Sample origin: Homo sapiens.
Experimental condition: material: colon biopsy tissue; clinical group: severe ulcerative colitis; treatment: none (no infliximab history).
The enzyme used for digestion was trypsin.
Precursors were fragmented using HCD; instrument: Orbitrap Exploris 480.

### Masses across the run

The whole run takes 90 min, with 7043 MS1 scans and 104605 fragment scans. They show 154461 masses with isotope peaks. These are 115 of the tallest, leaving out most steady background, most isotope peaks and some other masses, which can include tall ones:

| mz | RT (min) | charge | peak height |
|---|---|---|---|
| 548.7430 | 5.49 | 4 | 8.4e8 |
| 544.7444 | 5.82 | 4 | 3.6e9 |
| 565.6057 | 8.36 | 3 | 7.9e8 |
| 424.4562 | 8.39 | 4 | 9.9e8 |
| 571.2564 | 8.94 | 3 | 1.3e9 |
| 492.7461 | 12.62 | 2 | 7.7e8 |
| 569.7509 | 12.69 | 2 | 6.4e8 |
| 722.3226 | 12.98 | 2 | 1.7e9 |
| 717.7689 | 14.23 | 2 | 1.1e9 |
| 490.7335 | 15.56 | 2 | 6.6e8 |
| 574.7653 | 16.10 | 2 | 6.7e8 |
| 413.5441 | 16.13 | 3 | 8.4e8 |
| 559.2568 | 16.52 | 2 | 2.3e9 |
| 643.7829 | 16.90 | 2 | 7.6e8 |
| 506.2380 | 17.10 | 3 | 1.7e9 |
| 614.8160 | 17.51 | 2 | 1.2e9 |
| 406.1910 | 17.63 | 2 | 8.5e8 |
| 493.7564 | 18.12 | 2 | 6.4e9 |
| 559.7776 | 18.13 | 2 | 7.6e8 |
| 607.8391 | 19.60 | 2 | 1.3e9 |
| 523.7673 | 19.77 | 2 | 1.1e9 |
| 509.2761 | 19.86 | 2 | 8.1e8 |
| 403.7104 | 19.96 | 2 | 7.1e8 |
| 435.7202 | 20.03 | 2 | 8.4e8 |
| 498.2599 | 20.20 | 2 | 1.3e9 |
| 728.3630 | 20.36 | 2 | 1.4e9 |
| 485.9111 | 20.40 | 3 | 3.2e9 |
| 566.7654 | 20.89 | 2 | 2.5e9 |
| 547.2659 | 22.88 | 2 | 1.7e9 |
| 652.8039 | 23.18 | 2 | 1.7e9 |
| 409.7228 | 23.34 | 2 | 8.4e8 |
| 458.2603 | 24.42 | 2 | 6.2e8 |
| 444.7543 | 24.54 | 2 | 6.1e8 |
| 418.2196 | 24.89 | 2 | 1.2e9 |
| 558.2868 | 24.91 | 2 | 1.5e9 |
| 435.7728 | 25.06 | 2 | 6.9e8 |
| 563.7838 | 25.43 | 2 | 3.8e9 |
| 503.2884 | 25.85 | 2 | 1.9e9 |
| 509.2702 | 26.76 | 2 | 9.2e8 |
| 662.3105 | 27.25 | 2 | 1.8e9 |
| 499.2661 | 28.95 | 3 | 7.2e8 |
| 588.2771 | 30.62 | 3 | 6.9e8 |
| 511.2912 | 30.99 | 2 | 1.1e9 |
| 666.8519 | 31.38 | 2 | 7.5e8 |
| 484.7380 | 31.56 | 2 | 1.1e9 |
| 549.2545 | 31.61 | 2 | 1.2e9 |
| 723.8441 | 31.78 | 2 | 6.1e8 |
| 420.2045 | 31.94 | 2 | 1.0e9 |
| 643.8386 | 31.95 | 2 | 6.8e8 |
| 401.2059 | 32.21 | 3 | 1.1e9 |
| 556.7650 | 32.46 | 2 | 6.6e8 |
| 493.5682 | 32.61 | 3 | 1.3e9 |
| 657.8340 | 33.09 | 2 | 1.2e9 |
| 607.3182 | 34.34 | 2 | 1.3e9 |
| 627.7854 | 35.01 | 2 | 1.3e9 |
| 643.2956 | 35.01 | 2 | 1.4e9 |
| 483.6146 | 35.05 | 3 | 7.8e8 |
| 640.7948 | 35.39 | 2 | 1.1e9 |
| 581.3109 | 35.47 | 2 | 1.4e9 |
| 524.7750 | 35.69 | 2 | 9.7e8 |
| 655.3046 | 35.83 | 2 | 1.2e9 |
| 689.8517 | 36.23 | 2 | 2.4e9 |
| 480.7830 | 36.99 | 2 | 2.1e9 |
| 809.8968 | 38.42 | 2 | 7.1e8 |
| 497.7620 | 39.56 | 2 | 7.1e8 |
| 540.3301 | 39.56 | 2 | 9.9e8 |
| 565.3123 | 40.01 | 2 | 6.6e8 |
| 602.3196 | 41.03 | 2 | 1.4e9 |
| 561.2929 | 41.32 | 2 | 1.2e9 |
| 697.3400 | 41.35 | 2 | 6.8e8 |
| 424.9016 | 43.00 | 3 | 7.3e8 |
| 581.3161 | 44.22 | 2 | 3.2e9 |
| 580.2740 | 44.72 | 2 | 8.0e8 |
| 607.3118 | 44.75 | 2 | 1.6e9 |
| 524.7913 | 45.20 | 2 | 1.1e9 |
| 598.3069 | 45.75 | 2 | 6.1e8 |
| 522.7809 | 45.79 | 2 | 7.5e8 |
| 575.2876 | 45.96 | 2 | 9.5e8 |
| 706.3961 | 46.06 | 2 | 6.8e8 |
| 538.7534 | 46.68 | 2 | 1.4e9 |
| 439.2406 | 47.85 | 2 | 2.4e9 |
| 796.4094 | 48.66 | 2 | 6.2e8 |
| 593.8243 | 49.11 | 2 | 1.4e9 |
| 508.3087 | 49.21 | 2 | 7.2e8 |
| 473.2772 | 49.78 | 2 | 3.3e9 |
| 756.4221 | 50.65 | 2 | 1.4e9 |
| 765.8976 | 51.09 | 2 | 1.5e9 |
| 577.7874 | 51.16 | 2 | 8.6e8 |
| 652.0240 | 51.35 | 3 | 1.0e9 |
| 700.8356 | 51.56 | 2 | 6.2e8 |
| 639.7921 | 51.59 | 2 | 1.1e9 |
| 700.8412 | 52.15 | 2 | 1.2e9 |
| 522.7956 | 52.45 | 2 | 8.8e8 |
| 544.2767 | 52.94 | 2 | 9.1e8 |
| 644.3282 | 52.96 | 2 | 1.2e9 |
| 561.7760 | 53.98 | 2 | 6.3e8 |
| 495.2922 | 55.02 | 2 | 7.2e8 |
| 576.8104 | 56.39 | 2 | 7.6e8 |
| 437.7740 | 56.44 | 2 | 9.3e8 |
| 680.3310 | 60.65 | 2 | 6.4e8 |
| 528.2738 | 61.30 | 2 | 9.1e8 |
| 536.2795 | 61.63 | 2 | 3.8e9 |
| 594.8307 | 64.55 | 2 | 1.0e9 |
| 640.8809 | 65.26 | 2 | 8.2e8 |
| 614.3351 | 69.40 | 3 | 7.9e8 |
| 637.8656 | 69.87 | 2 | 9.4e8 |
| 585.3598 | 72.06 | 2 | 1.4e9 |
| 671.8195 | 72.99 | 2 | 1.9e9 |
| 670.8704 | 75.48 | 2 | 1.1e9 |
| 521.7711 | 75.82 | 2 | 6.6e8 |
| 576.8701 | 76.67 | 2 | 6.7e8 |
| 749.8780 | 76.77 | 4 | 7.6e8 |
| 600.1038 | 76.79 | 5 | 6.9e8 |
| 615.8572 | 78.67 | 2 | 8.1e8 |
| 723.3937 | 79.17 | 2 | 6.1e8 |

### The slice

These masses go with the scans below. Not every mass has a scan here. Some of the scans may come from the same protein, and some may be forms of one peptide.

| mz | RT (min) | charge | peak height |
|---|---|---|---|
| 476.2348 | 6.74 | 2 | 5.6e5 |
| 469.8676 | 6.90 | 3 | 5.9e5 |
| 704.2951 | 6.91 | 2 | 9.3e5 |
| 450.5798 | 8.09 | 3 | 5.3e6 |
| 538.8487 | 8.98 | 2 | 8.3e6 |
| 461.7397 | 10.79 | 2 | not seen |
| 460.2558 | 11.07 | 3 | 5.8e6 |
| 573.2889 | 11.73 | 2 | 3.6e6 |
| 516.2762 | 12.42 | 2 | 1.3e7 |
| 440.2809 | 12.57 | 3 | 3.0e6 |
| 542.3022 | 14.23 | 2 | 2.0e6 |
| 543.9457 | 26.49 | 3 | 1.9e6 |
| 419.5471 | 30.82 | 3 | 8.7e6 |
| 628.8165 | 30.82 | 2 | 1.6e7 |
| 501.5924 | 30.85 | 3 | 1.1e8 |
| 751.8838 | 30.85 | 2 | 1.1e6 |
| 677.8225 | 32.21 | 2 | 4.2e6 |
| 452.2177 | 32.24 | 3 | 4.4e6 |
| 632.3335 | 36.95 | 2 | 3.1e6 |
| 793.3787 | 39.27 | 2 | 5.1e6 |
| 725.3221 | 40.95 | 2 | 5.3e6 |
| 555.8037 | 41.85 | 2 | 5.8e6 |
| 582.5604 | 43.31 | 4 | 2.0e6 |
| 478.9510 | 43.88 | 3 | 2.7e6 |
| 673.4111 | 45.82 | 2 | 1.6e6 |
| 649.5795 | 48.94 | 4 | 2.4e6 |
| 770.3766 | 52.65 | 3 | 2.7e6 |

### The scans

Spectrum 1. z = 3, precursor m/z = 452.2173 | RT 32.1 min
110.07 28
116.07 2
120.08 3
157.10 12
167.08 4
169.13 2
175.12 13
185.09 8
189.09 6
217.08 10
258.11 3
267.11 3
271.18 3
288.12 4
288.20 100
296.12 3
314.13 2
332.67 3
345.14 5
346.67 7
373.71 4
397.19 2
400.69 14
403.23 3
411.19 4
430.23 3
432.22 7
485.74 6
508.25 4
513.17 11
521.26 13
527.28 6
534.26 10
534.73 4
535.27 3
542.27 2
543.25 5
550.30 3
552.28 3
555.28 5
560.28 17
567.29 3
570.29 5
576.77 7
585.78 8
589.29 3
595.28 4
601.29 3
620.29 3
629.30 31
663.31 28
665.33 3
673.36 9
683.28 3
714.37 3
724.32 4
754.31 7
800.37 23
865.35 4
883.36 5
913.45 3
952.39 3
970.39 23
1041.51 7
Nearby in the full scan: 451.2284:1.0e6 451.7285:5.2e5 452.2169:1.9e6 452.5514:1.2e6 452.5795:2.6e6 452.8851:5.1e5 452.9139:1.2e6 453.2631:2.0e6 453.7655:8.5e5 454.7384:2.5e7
Labelled peaks:
175.12 → y1+
288.20 → y2+
403.23 → y3+
663.31 → y5+
800.37 → y6+
400.69 → y6++
913.45 → y7+
485.74 → y8++
1041.51 → y9+
521.26 → y9++
585.78 → y10++
629.30 → y11++
185.09 → b2+
314.13 → b3+
555.28 → b6+
346.67 → b7++
411.19 → b8++
271.18 → y2-NH3+
576.77 → y10-H2O++
620.29 → y11-H2O++
167.08 → b2-H2O+
296.12 → b3-H2O+
157.10 → a2+
527.28 → a6+
189.09 → internal SE-CO
217.08 → internal SE
258.11 → internal EAG
267.11 → internal HE
288.12 → internal SEA
345.14 → internal SEAG
513.17 → internal HEMD
110.07 → immonium H
Candidate: PSEAGLHEMDIR - 0.99
Protein: Filamin-A (FLNA, P21333)

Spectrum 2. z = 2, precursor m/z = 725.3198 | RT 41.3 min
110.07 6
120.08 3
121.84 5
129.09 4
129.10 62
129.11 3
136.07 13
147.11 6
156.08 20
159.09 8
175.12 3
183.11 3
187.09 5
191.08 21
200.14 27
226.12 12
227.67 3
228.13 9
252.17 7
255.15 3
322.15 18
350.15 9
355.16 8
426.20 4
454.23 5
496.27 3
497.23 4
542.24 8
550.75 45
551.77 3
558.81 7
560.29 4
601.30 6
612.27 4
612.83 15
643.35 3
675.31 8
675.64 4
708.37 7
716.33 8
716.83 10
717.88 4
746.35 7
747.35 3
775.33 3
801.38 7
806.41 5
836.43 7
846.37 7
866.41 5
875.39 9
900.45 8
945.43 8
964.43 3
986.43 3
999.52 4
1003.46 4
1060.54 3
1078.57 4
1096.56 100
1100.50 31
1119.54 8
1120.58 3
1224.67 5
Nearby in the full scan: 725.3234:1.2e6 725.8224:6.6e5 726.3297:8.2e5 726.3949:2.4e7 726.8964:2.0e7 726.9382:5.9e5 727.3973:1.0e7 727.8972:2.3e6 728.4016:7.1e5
Labelled peaks:
156.08 → y1+
255.15 → y2+
675.31 → y6+
746.35 → y7+
875.39 → y8+
1100.50 → y10+
550.75 → y10++
350.15 → b2+
775.33 → b6+
542.24 → y10-NH3++
322.15 → a2+
747.35 → a6+
355.16 → internal PQE
426.20 → internal PQEA
110.07 → immonium H
136.07 → immonium Y
159.09 → immonium W
Candidate: YWPQEAGEYAVH - 0.99
Protein: Filamin-A (FLNA, P21333)

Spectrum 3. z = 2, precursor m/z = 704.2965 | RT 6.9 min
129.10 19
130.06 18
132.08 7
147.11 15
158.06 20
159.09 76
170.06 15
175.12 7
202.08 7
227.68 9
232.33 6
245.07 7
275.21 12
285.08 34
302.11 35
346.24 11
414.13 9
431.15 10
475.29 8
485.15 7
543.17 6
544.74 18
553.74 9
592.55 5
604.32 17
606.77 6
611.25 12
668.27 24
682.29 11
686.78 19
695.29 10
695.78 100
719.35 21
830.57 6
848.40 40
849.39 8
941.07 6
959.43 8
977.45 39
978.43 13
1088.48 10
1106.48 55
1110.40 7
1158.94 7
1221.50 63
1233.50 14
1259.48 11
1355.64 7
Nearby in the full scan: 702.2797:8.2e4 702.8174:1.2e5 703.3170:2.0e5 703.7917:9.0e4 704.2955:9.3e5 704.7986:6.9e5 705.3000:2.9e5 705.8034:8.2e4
Labelled peaks:
147.11 → y1+
275.21 → y2+
346.24 → y3+
475.29 → y4+
604.32 → y5+
719.35 → y6+
848.40 → y7+
977.45 → y8+
1106.48 → y9+
553.74 → y9++
1221.50 → y10+
611.25 → y10++
302.11 → b2+
431.15 → b3+
129.10 → y1-H2O+
959.43 → y8-H2O+
1088.48 → y9-H2O+
544.74 → y9-H2O++
695.29 → parent-H2O++
695.78 → parent-NH3++
245.07 → internal DE
159.09 → immonium W
Candidate: WDEEEDEEAKK - 0.99
Protein: Filamin-A (FLNA, P21333)

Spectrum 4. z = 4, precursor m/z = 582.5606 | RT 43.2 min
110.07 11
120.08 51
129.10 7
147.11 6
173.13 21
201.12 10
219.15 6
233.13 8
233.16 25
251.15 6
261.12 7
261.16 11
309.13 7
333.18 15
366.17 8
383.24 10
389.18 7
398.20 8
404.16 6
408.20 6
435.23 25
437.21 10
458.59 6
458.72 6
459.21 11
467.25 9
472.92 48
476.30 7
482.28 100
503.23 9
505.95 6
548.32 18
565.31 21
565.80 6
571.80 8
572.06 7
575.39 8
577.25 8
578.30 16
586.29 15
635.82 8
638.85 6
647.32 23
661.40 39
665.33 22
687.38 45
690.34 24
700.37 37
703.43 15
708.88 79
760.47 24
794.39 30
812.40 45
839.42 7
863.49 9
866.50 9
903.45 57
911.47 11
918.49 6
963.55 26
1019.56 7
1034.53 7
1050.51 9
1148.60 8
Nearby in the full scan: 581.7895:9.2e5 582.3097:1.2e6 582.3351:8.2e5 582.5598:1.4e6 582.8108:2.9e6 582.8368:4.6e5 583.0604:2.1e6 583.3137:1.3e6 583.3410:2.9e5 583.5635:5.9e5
Labelled peaks:
147.11 → y1+
383.24 → y3+
1019.56 → y9+
1148.60 → y10+
708.88 → y12++
472.92 → y12+++
505.95 → y13+++
309.13 → b3+
408.20 → b4+
578.30 → b6+
665.33 → b7+
812.40 → b8+
911.47 → b9+
129.10 → y1-H2O+
565.80 → y10-H2O++
700.37 → y12-NH3++
647.32 → b7-H2O+
794.39 → b8-H2O+
398.20 → internal PK[+43.0058]E
437.21 → internal GEHL
110.07 → immonium H
120.08 → immonium F
Candidate: NGHVGISFVPK[+43.0058]ETGEHLVHVK - 0.75
Protein: Filamin-A (FLNA, P21333), if the peptide is right

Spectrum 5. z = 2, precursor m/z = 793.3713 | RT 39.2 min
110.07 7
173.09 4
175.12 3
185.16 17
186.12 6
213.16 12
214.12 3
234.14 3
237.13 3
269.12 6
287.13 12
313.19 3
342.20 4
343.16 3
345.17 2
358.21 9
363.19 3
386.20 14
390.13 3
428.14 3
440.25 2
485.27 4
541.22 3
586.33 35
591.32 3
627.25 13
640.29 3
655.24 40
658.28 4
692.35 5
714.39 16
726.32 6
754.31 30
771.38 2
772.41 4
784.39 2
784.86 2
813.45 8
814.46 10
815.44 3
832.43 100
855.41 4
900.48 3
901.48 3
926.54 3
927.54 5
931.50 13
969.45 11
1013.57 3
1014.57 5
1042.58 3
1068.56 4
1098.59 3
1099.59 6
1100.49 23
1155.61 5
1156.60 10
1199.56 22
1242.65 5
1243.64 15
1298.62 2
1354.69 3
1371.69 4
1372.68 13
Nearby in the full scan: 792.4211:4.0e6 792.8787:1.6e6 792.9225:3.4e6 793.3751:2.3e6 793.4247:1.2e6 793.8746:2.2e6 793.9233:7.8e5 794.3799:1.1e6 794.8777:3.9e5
Labelled peaks:
175.12 → y1+
591.32 → y5+
832.43 → y8+
931.50 → y9+
1068.56 → y10+
390.13 → b3+
655.24 → b5+
754.31 → b6+
627.25 → a5+
726.32 → a6+
784.86 → parent-NH3++
110.07 → immonium H
Candidate: YN[-17.0265]EQHVPGSPFTAR - 0.30 / YNEQ[-17.0265]HVPGSPFTAR - 0.05
These differ only in where the modification sits.
Protein: Filamin-A (FLNA, P21333), if the peptide is right

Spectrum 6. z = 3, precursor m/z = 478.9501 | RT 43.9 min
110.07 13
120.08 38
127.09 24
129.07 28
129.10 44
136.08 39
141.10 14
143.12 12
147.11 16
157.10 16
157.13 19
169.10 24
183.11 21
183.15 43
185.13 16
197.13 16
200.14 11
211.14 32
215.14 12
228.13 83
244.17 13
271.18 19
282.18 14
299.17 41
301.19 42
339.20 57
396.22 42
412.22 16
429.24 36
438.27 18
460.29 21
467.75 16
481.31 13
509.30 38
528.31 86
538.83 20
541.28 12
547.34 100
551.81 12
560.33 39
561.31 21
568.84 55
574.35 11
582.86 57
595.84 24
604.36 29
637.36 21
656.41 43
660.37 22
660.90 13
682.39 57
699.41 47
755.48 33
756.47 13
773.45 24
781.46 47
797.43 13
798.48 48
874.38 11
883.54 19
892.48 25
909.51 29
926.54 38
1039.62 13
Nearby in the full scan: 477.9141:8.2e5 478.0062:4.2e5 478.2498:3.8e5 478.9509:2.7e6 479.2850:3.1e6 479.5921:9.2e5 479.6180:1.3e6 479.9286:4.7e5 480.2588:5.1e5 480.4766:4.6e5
Labelled peaks:
147.11 → y1+
244.17 → y2+
301.19 → y3+
429.24 → y4+
528.31 → y5+
699.41 → y6+
798.48 → y7+
926.54 → y8+
1039.62 → y9+
568.84 → y10++
604.36 → y11++
129.07 → b2+
228.13 → b3+
299.17 → b4+
396.22 → b5+
509.30 → b6+
637.36 → b7+
129.10 → y1-H2O+
412.22 → y4-NH3+
682.39 → y6-NH3+
781.46 → y7-NH3+
909.51 → y8-NH3+
560.33 → y10-NH3++
595.84 → y11-NH3++
200.14 → a3+
271.18 → a4+
481.31 → a6+
141.10 → internal AP-CO
157.10 → internal GV
169.10 → internal AP
183.15 → internal PL-CO
211.14 → internal PL
282.18 → internal APL
339.20 → internal PLQ
438.27 → internal PLQV
Candidate: AGVAPLQVK[+43.0058]VQGPK - 0.90
Protein: Filamin-A (FLNA, P21333)

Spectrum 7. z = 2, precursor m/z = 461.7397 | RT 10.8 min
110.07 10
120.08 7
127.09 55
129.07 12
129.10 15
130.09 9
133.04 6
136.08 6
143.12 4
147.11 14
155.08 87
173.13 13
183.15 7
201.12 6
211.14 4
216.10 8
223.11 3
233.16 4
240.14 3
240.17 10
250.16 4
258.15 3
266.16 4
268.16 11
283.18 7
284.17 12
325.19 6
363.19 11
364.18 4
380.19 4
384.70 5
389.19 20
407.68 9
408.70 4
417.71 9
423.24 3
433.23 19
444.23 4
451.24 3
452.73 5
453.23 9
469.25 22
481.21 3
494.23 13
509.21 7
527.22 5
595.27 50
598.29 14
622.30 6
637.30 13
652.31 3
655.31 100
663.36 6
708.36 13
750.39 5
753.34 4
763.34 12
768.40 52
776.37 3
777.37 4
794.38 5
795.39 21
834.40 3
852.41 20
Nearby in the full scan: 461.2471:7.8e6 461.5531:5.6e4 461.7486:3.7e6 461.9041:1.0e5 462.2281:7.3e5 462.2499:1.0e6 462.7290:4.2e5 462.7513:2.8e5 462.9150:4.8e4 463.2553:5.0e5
Labelled peaks:
147.11 → y1+
284.17 → y2+
469.25 → y5+
598.29 → y6+
655.31 → y7+
768.40 → y8+
384.70 → y8++
433.23 → y9++
155.08 → b2+
268.16 → b3+
325.19 → b4+
776.37 → b9+
129.10 → y1-H2O+
130.09 → y1-NH3+
266.16 → y2-H2O+
637.30 → y7-H2O+
750.39 → y8-H2O+
250.16 → b3-H2O+
127.09 → a2+
240.17 → a3+
452.73 → parent-H2O++
453.23 → parent-NH3++
129.07 → internal GA
183.15 → internal PL-CO
211.14 → internal PL
110.07 → immonium H
Candidate: GPLGEGGAHK - 0.99
Protein: Filamin-A (FLNA, P21333) (or a close relative)

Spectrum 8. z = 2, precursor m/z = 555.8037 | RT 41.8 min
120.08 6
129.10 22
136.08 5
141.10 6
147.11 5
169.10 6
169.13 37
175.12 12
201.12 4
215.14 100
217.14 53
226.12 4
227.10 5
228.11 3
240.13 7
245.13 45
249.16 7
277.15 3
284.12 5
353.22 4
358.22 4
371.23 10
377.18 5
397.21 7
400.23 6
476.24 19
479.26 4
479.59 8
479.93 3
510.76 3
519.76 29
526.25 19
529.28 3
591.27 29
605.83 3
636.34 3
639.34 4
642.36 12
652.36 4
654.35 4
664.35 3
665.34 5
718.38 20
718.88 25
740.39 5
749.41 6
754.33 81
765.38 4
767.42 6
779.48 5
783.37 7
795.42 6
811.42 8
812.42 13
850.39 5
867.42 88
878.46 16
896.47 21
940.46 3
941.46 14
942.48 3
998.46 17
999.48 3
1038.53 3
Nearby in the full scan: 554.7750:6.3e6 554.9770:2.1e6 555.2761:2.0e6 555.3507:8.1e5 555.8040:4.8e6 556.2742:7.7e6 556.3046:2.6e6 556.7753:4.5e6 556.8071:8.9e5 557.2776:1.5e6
Labelled peaks:
215.14 → y2+
371.23 → b3+
767.42 → b7+
896.47 → b8+
240.13 → b2-H2O+
353.22 → b3-H2O+
636.34 → b6-H2O+
749.41 → b7-H2O+
878.46 → b8-H2O+
284.12 → internal PGE
397.21 → internal LPGE
526.25 → internal PGELE
Candidate: EKLPGELEPV - 0.80
Protein: Eukaryotic translation initiation factor 3 subunit G (EIF3G, O75821), if the peptide is right

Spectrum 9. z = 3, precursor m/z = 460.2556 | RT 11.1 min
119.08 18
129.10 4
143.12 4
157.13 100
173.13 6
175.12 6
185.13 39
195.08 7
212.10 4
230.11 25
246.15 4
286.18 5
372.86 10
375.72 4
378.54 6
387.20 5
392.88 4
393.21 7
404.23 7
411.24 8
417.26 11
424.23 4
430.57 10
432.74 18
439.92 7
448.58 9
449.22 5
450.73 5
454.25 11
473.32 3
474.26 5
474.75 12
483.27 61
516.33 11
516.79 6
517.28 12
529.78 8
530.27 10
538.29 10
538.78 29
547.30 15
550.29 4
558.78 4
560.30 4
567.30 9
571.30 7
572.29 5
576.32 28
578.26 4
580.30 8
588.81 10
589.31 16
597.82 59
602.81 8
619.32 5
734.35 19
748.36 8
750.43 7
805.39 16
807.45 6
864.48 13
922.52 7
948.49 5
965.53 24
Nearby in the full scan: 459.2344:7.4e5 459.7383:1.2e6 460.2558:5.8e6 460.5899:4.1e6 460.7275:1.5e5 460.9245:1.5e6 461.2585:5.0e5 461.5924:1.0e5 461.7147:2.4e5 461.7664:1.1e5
Labelled peaks:
175.12 → y1+
246.15 → y2+
417.26 → y3+
516.33 → y4+
750.43 → y6+
375.72 → y6++
807.45 → y7+
404.23 → y7++
864.48 → y8+
432.74 → y8++
965.53 → y9+
483.27 → y9++
547.30 → y10++
597.82 → y11++
185.13 → b2+
286.18 → b3+
567.30 → b11++
424.23 → y8-NH3++
948.49 → y9-NH3+
474.26 → y9-H2O++
474.75 → y9-NH3++
538.29 → y10-H2O++
538.78 → y10-NH3++
588.81 → y11-H2O++
589.31 → y11-NH3++
157.13 → a2+
454.25 → parent-H2O+++
212.10 → internal GGP
230.11 → internal TQ
Candidate: ALTQTGGPHVK[+43.0058]AR - 0.90
Protein: Filamin-A (FLNA, P21333)

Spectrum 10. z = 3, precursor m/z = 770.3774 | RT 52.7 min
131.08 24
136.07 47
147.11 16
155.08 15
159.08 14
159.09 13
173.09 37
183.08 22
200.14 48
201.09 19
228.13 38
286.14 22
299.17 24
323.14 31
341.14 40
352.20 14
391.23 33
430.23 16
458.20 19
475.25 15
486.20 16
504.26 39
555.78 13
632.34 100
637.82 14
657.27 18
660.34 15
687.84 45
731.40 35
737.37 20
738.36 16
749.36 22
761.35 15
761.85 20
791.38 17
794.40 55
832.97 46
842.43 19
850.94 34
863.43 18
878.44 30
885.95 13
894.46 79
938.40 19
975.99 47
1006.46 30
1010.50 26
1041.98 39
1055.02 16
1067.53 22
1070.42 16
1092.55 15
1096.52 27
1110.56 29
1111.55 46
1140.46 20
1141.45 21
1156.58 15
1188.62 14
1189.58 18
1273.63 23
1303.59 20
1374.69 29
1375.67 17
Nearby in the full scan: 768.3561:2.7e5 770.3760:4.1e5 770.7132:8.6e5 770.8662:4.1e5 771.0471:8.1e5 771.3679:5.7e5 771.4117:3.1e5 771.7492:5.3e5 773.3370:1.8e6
Labelled peaks:
147.11 → y1+
391.23 → y3+
632.34 → y6+
731.40 → y7+
430.23 → y8++
1110.56 → y11+
555.78 → y11++
1273.63 → y12+
1374.69 → y13+
687.84 → y13++
737.37 → y14++
794.40 → y15++
850.94 → y16++
894.46 → y17++
975.99 → y18++
1055.02 → y20++
201.09 → b2+
842.43 → y8-NH3+
1092.55 → y11-H2O+
885.95 → y17-NH3++
183.08 → b2-H2O+
341.14 → b4-H2O+
173.09 → a2+
131.08 → internal GT-CO
155.08 → internal PG
159.08 → internal GT
200.14 → internal LN-CO
228.13 → internal LN
136.07 → immonium Y
Candidate: EAGTYSLNVTYGGHQVPGSPFK - 0.99
Protein: Filamin-A (FLNA, P21333)

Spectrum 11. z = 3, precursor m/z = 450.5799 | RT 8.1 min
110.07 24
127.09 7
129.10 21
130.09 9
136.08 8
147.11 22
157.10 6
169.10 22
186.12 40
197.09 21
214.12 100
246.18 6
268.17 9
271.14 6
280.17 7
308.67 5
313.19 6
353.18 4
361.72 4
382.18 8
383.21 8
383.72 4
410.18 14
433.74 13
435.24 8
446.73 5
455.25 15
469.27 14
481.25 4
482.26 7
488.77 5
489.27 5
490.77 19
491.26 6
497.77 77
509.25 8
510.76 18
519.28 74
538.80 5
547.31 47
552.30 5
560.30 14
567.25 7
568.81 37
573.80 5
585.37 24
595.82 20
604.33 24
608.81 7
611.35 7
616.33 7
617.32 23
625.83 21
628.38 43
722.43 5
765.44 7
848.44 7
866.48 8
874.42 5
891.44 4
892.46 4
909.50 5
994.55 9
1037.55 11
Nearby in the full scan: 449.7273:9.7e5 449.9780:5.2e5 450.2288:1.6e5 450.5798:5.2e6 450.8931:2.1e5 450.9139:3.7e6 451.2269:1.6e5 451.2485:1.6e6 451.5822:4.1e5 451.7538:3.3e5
Labelled peaks: none made
Candidate: unknown

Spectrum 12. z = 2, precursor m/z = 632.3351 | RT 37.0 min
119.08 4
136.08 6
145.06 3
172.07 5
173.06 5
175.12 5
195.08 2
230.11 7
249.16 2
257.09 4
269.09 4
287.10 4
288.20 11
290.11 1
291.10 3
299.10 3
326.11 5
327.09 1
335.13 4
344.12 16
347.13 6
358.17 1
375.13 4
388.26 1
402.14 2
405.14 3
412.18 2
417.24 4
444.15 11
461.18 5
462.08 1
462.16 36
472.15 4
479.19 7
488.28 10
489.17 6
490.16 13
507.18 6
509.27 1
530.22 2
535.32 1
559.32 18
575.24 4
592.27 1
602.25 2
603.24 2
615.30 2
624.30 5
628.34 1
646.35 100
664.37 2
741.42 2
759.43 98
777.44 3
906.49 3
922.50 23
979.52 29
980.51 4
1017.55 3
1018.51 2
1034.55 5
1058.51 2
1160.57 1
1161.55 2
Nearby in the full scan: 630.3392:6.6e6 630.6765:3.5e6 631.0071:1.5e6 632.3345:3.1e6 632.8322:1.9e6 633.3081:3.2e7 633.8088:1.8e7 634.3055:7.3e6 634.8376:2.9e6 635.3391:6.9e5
Labelled peaks:
388.26 → y3+
535.32 → y4+
664.37 → y5+
777.44 → y6+
906.49 → y7+
1034.55 → y8+
230.11 → b2+
358.17 → b3+
646.35 → y5-H2O+
759.43 → y6-H2O+
509.27 → y8-NH3++
Candidate: TQQEIEFLQK - 0.95
Protein: Arf-GAP domain and FG repeat-containing protein 1 (AGFG1, P52594)

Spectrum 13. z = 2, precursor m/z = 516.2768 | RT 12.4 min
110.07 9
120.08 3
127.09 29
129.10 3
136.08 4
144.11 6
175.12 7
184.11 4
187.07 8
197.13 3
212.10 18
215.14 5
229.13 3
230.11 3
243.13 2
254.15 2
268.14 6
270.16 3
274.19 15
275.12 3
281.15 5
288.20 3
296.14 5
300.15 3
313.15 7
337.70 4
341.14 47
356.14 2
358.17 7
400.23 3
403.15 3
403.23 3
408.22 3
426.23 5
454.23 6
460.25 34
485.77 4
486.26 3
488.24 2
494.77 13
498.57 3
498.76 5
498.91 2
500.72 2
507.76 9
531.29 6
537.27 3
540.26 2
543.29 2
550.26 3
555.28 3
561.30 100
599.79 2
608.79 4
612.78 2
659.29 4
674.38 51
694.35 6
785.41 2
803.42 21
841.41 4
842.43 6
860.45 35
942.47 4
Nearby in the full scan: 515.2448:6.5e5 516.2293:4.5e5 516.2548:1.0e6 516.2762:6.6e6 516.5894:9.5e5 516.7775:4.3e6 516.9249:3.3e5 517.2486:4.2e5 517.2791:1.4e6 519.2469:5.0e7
Labelled peaks:
175.12 → y1+
274.19 → y2+
403.23 → y3+
460.25 → y4+
561.30 → y5+
281.15 → y5++
674.38 → y6+
337.70 → y6++
803.42 → y7+
860.45 → y8+
229.13 → b2+
358.17 → b3+
543.29 → y5-H2O+
785.41 → y7-H2O+
842.43 → y8-H2O+
212.10 → b2-NH3+
341.14 → b3-NH3+
454.23 → b4-NH3+
555.28 → b5-NH3+
144.11 → a1+
507.76 → parent-NH3++
187.07 → internal GE
197.13 → internal IT-H2O
215.14 → internal IT
243.13 → internal EI
300.15 → internal GEI
Candidate: K[+43.0058]GEITGEVR - 0.80
Protein: Filamin-A (FLNA, P21333) (or a close relative), if the peptide is right

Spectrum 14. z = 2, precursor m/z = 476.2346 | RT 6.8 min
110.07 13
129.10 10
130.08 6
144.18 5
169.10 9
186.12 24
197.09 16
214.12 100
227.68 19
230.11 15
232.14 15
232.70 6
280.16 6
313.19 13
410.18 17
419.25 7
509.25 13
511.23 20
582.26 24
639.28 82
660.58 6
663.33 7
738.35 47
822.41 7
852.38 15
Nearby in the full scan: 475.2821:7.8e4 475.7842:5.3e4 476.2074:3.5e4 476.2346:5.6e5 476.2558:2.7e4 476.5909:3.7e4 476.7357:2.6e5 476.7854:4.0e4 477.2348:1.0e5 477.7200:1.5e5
Labelled peaks:
230.11 → y2+
511.23 → y5+
582.26 → y6+
639.28 → y7+
738.35 → y8+
214.12 → b2+
313.19 → b3+
197.09 → b2-NH3+
186.12 → a2+
110.07 → immonium H
Candidate: VNVGAGSHPN - 0.99
Protein: Filamin-A (FLNA, P21333)

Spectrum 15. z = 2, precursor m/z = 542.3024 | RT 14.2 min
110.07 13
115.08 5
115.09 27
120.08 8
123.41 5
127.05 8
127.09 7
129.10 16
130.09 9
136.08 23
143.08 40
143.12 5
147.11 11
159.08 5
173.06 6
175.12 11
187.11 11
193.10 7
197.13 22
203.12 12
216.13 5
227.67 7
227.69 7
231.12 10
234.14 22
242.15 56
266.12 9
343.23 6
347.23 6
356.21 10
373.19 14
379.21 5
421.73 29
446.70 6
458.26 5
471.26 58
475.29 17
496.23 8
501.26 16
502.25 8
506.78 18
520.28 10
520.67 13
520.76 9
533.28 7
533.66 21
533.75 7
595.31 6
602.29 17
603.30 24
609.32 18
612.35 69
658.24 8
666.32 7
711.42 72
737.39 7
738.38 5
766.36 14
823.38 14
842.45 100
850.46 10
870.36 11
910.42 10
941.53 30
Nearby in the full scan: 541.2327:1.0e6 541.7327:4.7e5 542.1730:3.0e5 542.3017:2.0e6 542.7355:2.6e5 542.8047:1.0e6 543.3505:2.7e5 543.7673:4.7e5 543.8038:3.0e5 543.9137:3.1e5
Labelled peaks:
147.11 → y1+
234.14 → y2+
347.23 → y3+
475.29 → y4+
612.35 → y5+
711.42 → y6+
356.21 → y6++
842.45 → y7+
421.73 → y7++
941.53 → y8+
471.26 → y8++
506.78 → y9++
143.08 → b2+
242.15 → b3+
373.19 → b4+
609.32 → b6+
737.39 → b7+
850.46 → b8+
129.10 → y1-H2O+
130.09 → y1-NH3+
216.13 → y2-H2O+
458.26 → y4-NH3+
115.09 → a2+
203.12 → internal VM-CO
231.12 → internal VM
266.12 → internal HQ
379.21 → internal HQL
496.23 → internal MVHQ
110.07 → immonium H
Candidate: AAVMVHQLSK - 0.99
Protein: Catenin beta-1 (CTNNB1, P35222)

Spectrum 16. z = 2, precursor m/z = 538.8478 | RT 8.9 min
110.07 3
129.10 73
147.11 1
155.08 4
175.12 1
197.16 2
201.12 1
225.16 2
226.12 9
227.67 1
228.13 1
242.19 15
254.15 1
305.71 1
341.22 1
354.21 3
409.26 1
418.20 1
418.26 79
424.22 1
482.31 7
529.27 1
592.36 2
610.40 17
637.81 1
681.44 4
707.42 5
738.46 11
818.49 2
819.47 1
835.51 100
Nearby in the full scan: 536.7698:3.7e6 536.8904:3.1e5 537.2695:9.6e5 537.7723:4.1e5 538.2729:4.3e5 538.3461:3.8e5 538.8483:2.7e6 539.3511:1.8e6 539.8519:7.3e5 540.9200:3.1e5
Labelled peaks:
147.11 → y1+
610.40 → y5+
305.71 → y5++
681.44 → y6+
341.22 → y6++
738.46 → y7+
835.51 → y8+
418.26 → y8++
482.31 → y9++
242.19 → b2+
129.10 → y1-H2O+
225.16 → b2-NH3+
155.08 → internal PG
226.12 → internal PGA
354.21 → internal KPGA
592.36 → internal PGAPLR
Candidate: LKPGAPLRPK - 0.99
Protein: Filamin-A (FLNA, P21333)

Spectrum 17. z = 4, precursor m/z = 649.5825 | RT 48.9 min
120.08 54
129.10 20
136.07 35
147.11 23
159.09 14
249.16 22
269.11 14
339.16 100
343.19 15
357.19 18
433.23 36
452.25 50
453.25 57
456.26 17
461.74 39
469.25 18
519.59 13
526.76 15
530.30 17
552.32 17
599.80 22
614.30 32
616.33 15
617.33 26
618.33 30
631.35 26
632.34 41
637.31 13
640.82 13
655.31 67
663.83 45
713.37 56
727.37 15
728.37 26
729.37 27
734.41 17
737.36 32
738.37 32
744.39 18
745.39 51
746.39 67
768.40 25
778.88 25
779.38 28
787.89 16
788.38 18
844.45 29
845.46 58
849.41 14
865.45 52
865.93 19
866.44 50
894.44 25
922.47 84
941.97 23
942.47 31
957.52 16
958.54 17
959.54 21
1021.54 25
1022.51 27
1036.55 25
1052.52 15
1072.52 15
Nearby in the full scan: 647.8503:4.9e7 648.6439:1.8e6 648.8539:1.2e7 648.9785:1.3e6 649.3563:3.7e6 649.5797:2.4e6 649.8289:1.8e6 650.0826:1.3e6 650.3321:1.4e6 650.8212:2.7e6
Relative to scan 7, this peptide measures about 1672.84 Da heavier. Shared peaks include that scan's y1+, y5+, y7+, y8+ and y9++.
Labelled peaks:
147.11 → y1+
469.25 → y5+
655.31 → y7+
768.40 → y8+
865.45 → y9+
433.23 → y9++
922.47 → y10+
461.74 → y10++
1021.54 → y11+
941.97 → y19++
614.30 → b5+
713.37 → b6+
357.19 → b6++
599.80 → b11++
663.83 → b12++
737.36 → b13++
787.89 → b14++
865.93 → b16++
129.10 → y1-H2O+
778.88 → b14-H2O++
779.38 → b14-NH3++
339.16 → internal PGSP
120.08 → immonium F
136.07 → immonium Y
942.47 → y19++ isotope
Candidate: YKGQHVPGSPFQFTVGPLGEGGAHK - 0.99
Protein: Filamin-A (FLNA, P21333)

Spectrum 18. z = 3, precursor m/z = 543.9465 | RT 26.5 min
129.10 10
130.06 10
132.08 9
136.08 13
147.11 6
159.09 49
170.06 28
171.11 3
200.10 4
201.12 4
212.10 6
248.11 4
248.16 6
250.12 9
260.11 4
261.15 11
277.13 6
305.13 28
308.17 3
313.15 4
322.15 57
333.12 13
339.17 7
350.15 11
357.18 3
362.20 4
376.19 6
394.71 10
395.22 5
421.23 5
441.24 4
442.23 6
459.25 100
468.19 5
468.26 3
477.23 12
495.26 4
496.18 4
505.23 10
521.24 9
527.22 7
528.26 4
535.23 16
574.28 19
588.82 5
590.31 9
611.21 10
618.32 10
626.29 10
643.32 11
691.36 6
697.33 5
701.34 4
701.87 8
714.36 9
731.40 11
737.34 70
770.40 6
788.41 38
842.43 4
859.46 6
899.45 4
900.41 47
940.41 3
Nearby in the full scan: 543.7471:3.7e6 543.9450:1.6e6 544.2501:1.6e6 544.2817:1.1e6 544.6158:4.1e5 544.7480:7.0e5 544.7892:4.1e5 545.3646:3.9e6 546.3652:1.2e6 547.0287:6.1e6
Labelled peaks:
147.11 → y1+
261.15 → y2+
477.23 → y4+
590.31 → y5+
691.36 → y6+
788.41 → y7+
394.71 → y7++
643.32 → b6+
714.36 → b7+
842.43 → b8+
129.10 → y1-H2O+
770.40 → y7-H2O+
899.45 → y8-NH3+
527.22 → b5-NH3+
626.29 → b6-NH3+
697.33 → b7-NH3+
Candidate: MPSGK[+43.0058]VAQPTITDNK - 0.65 / [+43.0058]-MPSGKVAQPTITDNK - 0.20
These differ only in where the modification sits.
Protein: Filamin-A (FLNA, P21333)

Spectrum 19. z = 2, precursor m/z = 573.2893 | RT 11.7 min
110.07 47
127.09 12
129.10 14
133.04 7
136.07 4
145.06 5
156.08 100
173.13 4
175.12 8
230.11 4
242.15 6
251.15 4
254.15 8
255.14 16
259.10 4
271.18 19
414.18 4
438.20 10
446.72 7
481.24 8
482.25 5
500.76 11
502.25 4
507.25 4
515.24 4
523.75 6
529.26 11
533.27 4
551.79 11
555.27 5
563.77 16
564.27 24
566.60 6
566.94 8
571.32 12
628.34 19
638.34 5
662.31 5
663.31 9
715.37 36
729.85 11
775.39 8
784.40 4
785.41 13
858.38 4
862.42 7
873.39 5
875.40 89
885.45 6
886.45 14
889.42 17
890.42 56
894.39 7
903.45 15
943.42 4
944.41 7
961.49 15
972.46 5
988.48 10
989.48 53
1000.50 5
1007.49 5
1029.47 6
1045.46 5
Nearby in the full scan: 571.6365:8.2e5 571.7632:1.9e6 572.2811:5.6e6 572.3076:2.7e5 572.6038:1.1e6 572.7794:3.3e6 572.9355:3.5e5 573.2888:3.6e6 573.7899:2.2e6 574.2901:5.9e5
Labelled peaks:
175.12 → y1+
571.32 → y5+
628.34 → y6+
715.37 → y7+
875.40 → y8+
438.20 → y8++
523.75 → y9++
271.18 → b2+
858.38 → y8-NH3+
1029.47 → y9-NH3+
515.24 → y9-NH3++
254.15 → b2-NH3+
414.18 → b3-NH3+
133.04 → immonium C(cam)
Candidate: VK[+43.0058]C[+57.0215]SGPGLER - 0.85
Protein: Filamin-A (FLNA, P21333)

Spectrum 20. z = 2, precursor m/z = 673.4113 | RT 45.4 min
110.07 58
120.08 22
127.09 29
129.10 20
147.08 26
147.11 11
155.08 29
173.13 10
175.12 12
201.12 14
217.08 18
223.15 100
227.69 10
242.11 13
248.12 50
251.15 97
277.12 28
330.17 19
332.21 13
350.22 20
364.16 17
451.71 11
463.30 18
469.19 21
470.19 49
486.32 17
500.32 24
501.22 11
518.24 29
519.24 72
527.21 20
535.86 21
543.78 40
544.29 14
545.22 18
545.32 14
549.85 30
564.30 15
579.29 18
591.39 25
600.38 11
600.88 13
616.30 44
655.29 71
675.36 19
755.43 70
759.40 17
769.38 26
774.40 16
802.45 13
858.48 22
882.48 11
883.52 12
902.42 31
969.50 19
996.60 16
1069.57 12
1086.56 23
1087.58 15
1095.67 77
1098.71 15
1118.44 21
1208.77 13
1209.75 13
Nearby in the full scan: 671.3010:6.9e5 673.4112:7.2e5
Labelled peaks: none made
Candidate: unidentified

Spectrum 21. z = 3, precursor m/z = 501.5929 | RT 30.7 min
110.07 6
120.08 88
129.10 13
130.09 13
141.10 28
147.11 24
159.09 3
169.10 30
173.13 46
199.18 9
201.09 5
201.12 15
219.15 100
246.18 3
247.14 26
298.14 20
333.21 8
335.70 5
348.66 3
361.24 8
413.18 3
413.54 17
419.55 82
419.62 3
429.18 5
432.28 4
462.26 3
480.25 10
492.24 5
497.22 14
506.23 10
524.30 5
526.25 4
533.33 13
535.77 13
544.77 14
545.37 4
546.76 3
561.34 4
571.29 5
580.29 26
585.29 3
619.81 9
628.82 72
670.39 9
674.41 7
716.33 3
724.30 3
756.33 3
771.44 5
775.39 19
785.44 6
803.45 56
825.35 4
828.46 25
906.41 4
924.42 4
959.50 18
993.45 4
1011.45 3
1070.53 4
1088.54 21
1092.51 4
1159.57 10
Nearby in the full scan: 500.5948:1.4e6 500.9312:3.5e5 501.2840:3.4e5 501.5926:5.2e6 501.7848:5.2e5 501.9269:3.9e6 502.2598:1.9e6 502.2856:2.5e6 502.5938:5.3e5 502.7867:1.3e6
Labelled peaks:
147.11 → y1+
246.18 → y2+
333.21 → y3+
432.28 → y4+
533.33 → y5+
670.39 → y6+
335.70 → y6++
771.44 → y7+
828.46 → y8+
959.50 → y9+
480.25 → y9++
1088.54 → y10+
544.77 → y10++
1159.57 → y11+
580.29 → y11++
628.82 → y12++
419.55 → y12+++
247.14 → b2+
129.10 → y1-H2O+
130.09 → y1-NH3+
1070.53 → y10-H2O+
535.77 → y10-H2O++
571.29 → y11-H2O++
619.81 → y12-H2O++
219.15 → a2+
141.10 → internal PA-CO
169.10 → internal PA
173.13 → internal TV-CO
201.09 → internal AE
201.12 → internal TV
298.14 → internal PAE
429.18 → internal PAEM
110.07 → immonium H
120.08 → immonium F
Candidate: FVPAEMGTHTVSVK - 0.99
Protein: Filamin-A (FLNA, P21333)

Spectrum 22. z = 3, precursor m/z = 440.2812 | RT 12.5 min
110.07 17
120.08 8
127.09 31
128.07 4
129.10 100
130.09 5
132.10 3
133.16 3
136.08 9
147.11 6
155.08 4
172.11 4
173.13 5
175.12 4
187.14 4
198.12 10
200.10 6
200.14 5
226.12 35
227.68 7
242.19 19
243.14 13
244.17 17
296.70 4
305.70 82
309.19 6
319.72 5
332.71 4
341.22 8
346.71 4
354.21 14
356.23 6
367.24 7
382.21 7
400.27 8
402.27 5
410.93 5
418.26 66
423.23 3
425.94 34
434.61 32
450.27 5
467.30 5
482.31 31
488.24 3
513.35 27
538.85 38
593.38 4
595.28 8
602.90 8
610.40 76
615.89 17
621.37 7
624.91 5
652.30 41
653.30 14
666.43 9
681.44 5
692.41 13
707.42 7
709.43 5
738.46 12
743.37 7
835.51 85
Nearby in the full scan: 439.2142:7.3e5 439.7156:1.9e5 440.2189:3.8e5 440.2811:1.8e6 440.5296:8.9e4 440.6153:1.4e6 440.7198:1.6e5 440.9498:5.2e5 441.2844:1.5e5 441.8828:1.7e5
Relative to scan 16, this peptide measures about 242.14 Da heavier. Shared peaks include scan 16's y5+, y5++, y6+, y6++, y7+, y8+, y8++ and y9++.
Labelled peaks:
147.11 → y1+
244.17 → y2+
400.27 → y3+
513.35 → y4+
610.40 → y5+
305.70 → y5++
681.44 → y6+
341.22 → y6++
738.46 → y7+
835.51 → y8+
418.26 → y8++
482.31 → y9++
538.85 → y10++
243.14 → b2+
356.23 → b3+
709.43 → b7+
129.10 → y1-H2O+
130.09 → y1-NH3+
332.71 → y6-NH3++
615.89 → y11-NH3++
226.12 → b2-NH3+
467.30 → b4-NH3+
621.37 → b6-NH3+
692.41 → b7-NH3+
346.71 → b7-NH3++
434.61 → parent-NH3+++
127.09 → internal PG-CO
155.08 → internal PG
242.19 → internal LK
354.21 → internal KPGA
367.24 → internal PLR
Candidate: AK[+43.0058]LKPGAPLRPK - 0.65 / [+43.0058]-AKLKPGAPLRPK - 0.25
These differ only in where the modification sits.
Protein: Filamin-A (FLNA, P21333)

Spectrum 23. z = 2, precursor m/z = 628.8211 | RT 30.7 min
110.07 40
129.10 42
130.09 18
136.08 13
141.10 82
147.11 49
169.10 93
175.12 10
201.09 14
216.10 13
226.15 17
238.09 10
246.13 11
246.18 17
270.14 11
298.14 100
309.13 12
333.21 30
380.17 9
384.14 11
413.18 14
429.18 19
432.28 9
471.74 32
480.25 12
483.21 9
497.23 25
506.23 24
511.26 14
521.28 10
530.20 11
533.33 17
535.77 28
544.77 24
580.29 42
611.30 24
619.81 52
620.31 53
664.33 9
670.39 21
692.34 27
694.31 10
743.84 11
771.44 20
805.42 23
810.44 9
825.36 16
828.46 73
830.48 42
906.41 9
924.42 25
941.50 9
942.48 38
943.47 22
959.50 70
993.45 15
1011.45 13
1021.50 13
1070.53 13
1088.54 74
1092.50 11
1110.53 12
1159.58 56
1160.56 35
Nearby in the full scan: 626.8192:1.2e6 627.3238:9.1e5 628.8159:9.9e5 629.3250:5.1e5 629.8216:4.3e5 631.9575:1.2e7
Compared with scan 21, the neutral mass is about 246.13 Da lighter. Recurring here: scan 21's y7+, y8+, y9+, y9++, y10+, y10++, y11+ and y11++.
Labelled peaks:
147.11 → y1+
246.18 → y2+
333.21 → y3+
432.28 → y4+
533.33 → y5+
670.39 → y6+
771.44 → y7+
828.46 → y8+
959.50 → y9+
480.25 → y9++
1088.54 → y10+
544.77 → y10++
1159.58 → y11+
580.29 → y11++
169.10 → b2+
298.14 → b3+
429.18 → b4+
825.36 → b8+
413.18 → b8++
924.42 → b9+
1011.45 → b10+
506.23 → b10++
1110.53 → b11+
129.10 → y1-H2O+
130.09 → y1-NH3+
810.44 → y8-H2O+
942.48 → y9-NH3+
471.74 → y9-NH3++
1070.53 → y10-H2O+
535.77 → y10-H2O++
906.41 → b9-H2O+
993.45 → b10-H2O+
497.23 → b10-H2O++
1092.50 → b11-H2O+
141.10 → a2+
270.14 → a3+
619.81 → parent-H2O++
620.31 → parent-NH3++
201.09 → internal AE
110.07 → immonium H
Candidate: PAEMGTHTVSVK - 0.99
Protein: Filamin-A (FLNA, P21333)

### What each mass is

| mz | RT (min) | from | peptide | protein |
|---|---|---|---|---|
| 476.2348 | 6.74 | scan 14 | VNVGAGSHPN | FLNA |
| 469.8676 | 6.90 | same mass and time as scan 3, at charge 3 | WDEEEDEEAKK | FLNA |
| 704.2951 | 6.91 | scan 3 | WDEEEDEEAKK | FLNA |
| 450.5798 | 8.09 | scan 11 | no label | - |
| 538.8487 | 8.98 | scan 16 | LKPGAPLRPK | FLNA |
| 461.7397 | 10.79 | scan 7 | GPLGEGGAHK | FLNA (or a close relative) |
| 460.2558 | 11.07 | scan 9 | ALTQTGGPHVK[+43.0058]AR | FLNA |
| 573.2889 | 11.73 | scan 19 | VK[+43.0058]C[+57.0215]SGPGLER | FLNA |
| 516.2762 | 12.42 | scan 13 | K[+43.0058]GEITGEVR (uncertain) | FLNA (or a close relative), if the peptide is right |
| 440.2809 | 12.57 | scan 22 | AK[+43.0058]LKPGAPLRPK (site uncertain) | FLNA |
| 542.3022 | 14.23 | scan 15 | AAVMVHQLSK | CTNNB1 |
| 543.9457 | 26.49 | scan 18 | MPSGK[+43.0058]VAQPTITDNK (site uncertain) | FLNA |
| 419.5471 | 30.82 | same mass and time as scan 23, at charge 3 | PAEMGTHTVSVK | FLNA |
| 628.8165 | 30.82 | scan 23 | PAEMGTHTVSVK | FLNA |
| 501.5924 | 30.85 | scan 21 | FVPAEMGTHTVSVK | FLNA |
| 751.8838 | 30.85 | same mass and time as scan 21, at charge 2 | FVPAEMGTHTVSVK | FLNA |
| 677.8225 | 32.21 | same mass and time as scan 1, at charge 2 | PSEAGLHEMDIR | FLNA |
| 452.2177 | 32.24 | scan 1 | PSEAGLHEMDIR | FLNA |
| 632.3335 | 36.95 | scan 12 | TQQEIEFLQK | AGFG1 |
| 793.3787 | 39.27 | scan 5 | YN[-17.0265]EQHVPGSPFTAR (only a guess) | FLNA, if the peptide is right |
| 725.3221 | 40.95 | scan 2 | YWPQEAGEYAVH | FLNA |
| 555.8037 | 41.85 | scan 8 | EKLPGELEPV (uncertain) | EIF3G, if the peptide is right |
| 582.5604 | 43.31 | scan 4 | NGHVGISFVPK[+43.0058]ETGEHLVHVK (uncertain) | FLNA, if the peptide is right |
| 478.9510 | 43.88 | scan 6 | AGVAPLQVK[+43.0058]VQGPK | FLNA |
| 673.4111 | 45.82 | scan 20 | no label | - |
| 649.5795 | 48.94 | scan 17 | YKGQHVPGSPFQFTVGPLGEGGAHK | FLNA |
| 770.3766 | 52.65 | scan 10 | EAGTYSLNVTYGGHQVPGSPFK | FLNA |

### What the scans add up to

- Scans 1, 2, 3, 6, 7, 9, 10, 14, 16, 17, 18, 19, 21, 22 and 23: 15 peptides of Filamin-A (FLNA, P21333). These scans cover residues 155-165, 267-278, 635-646, 761-770, 1163-1172, 1284-1296, 1418-1439, 1478-1491, 1810-1824, 1834-1845 and 2202-2240 of its 2647 residues. 1 of the peptides could also come from a close relative. Scans 4, 5 and 13 may belong here too.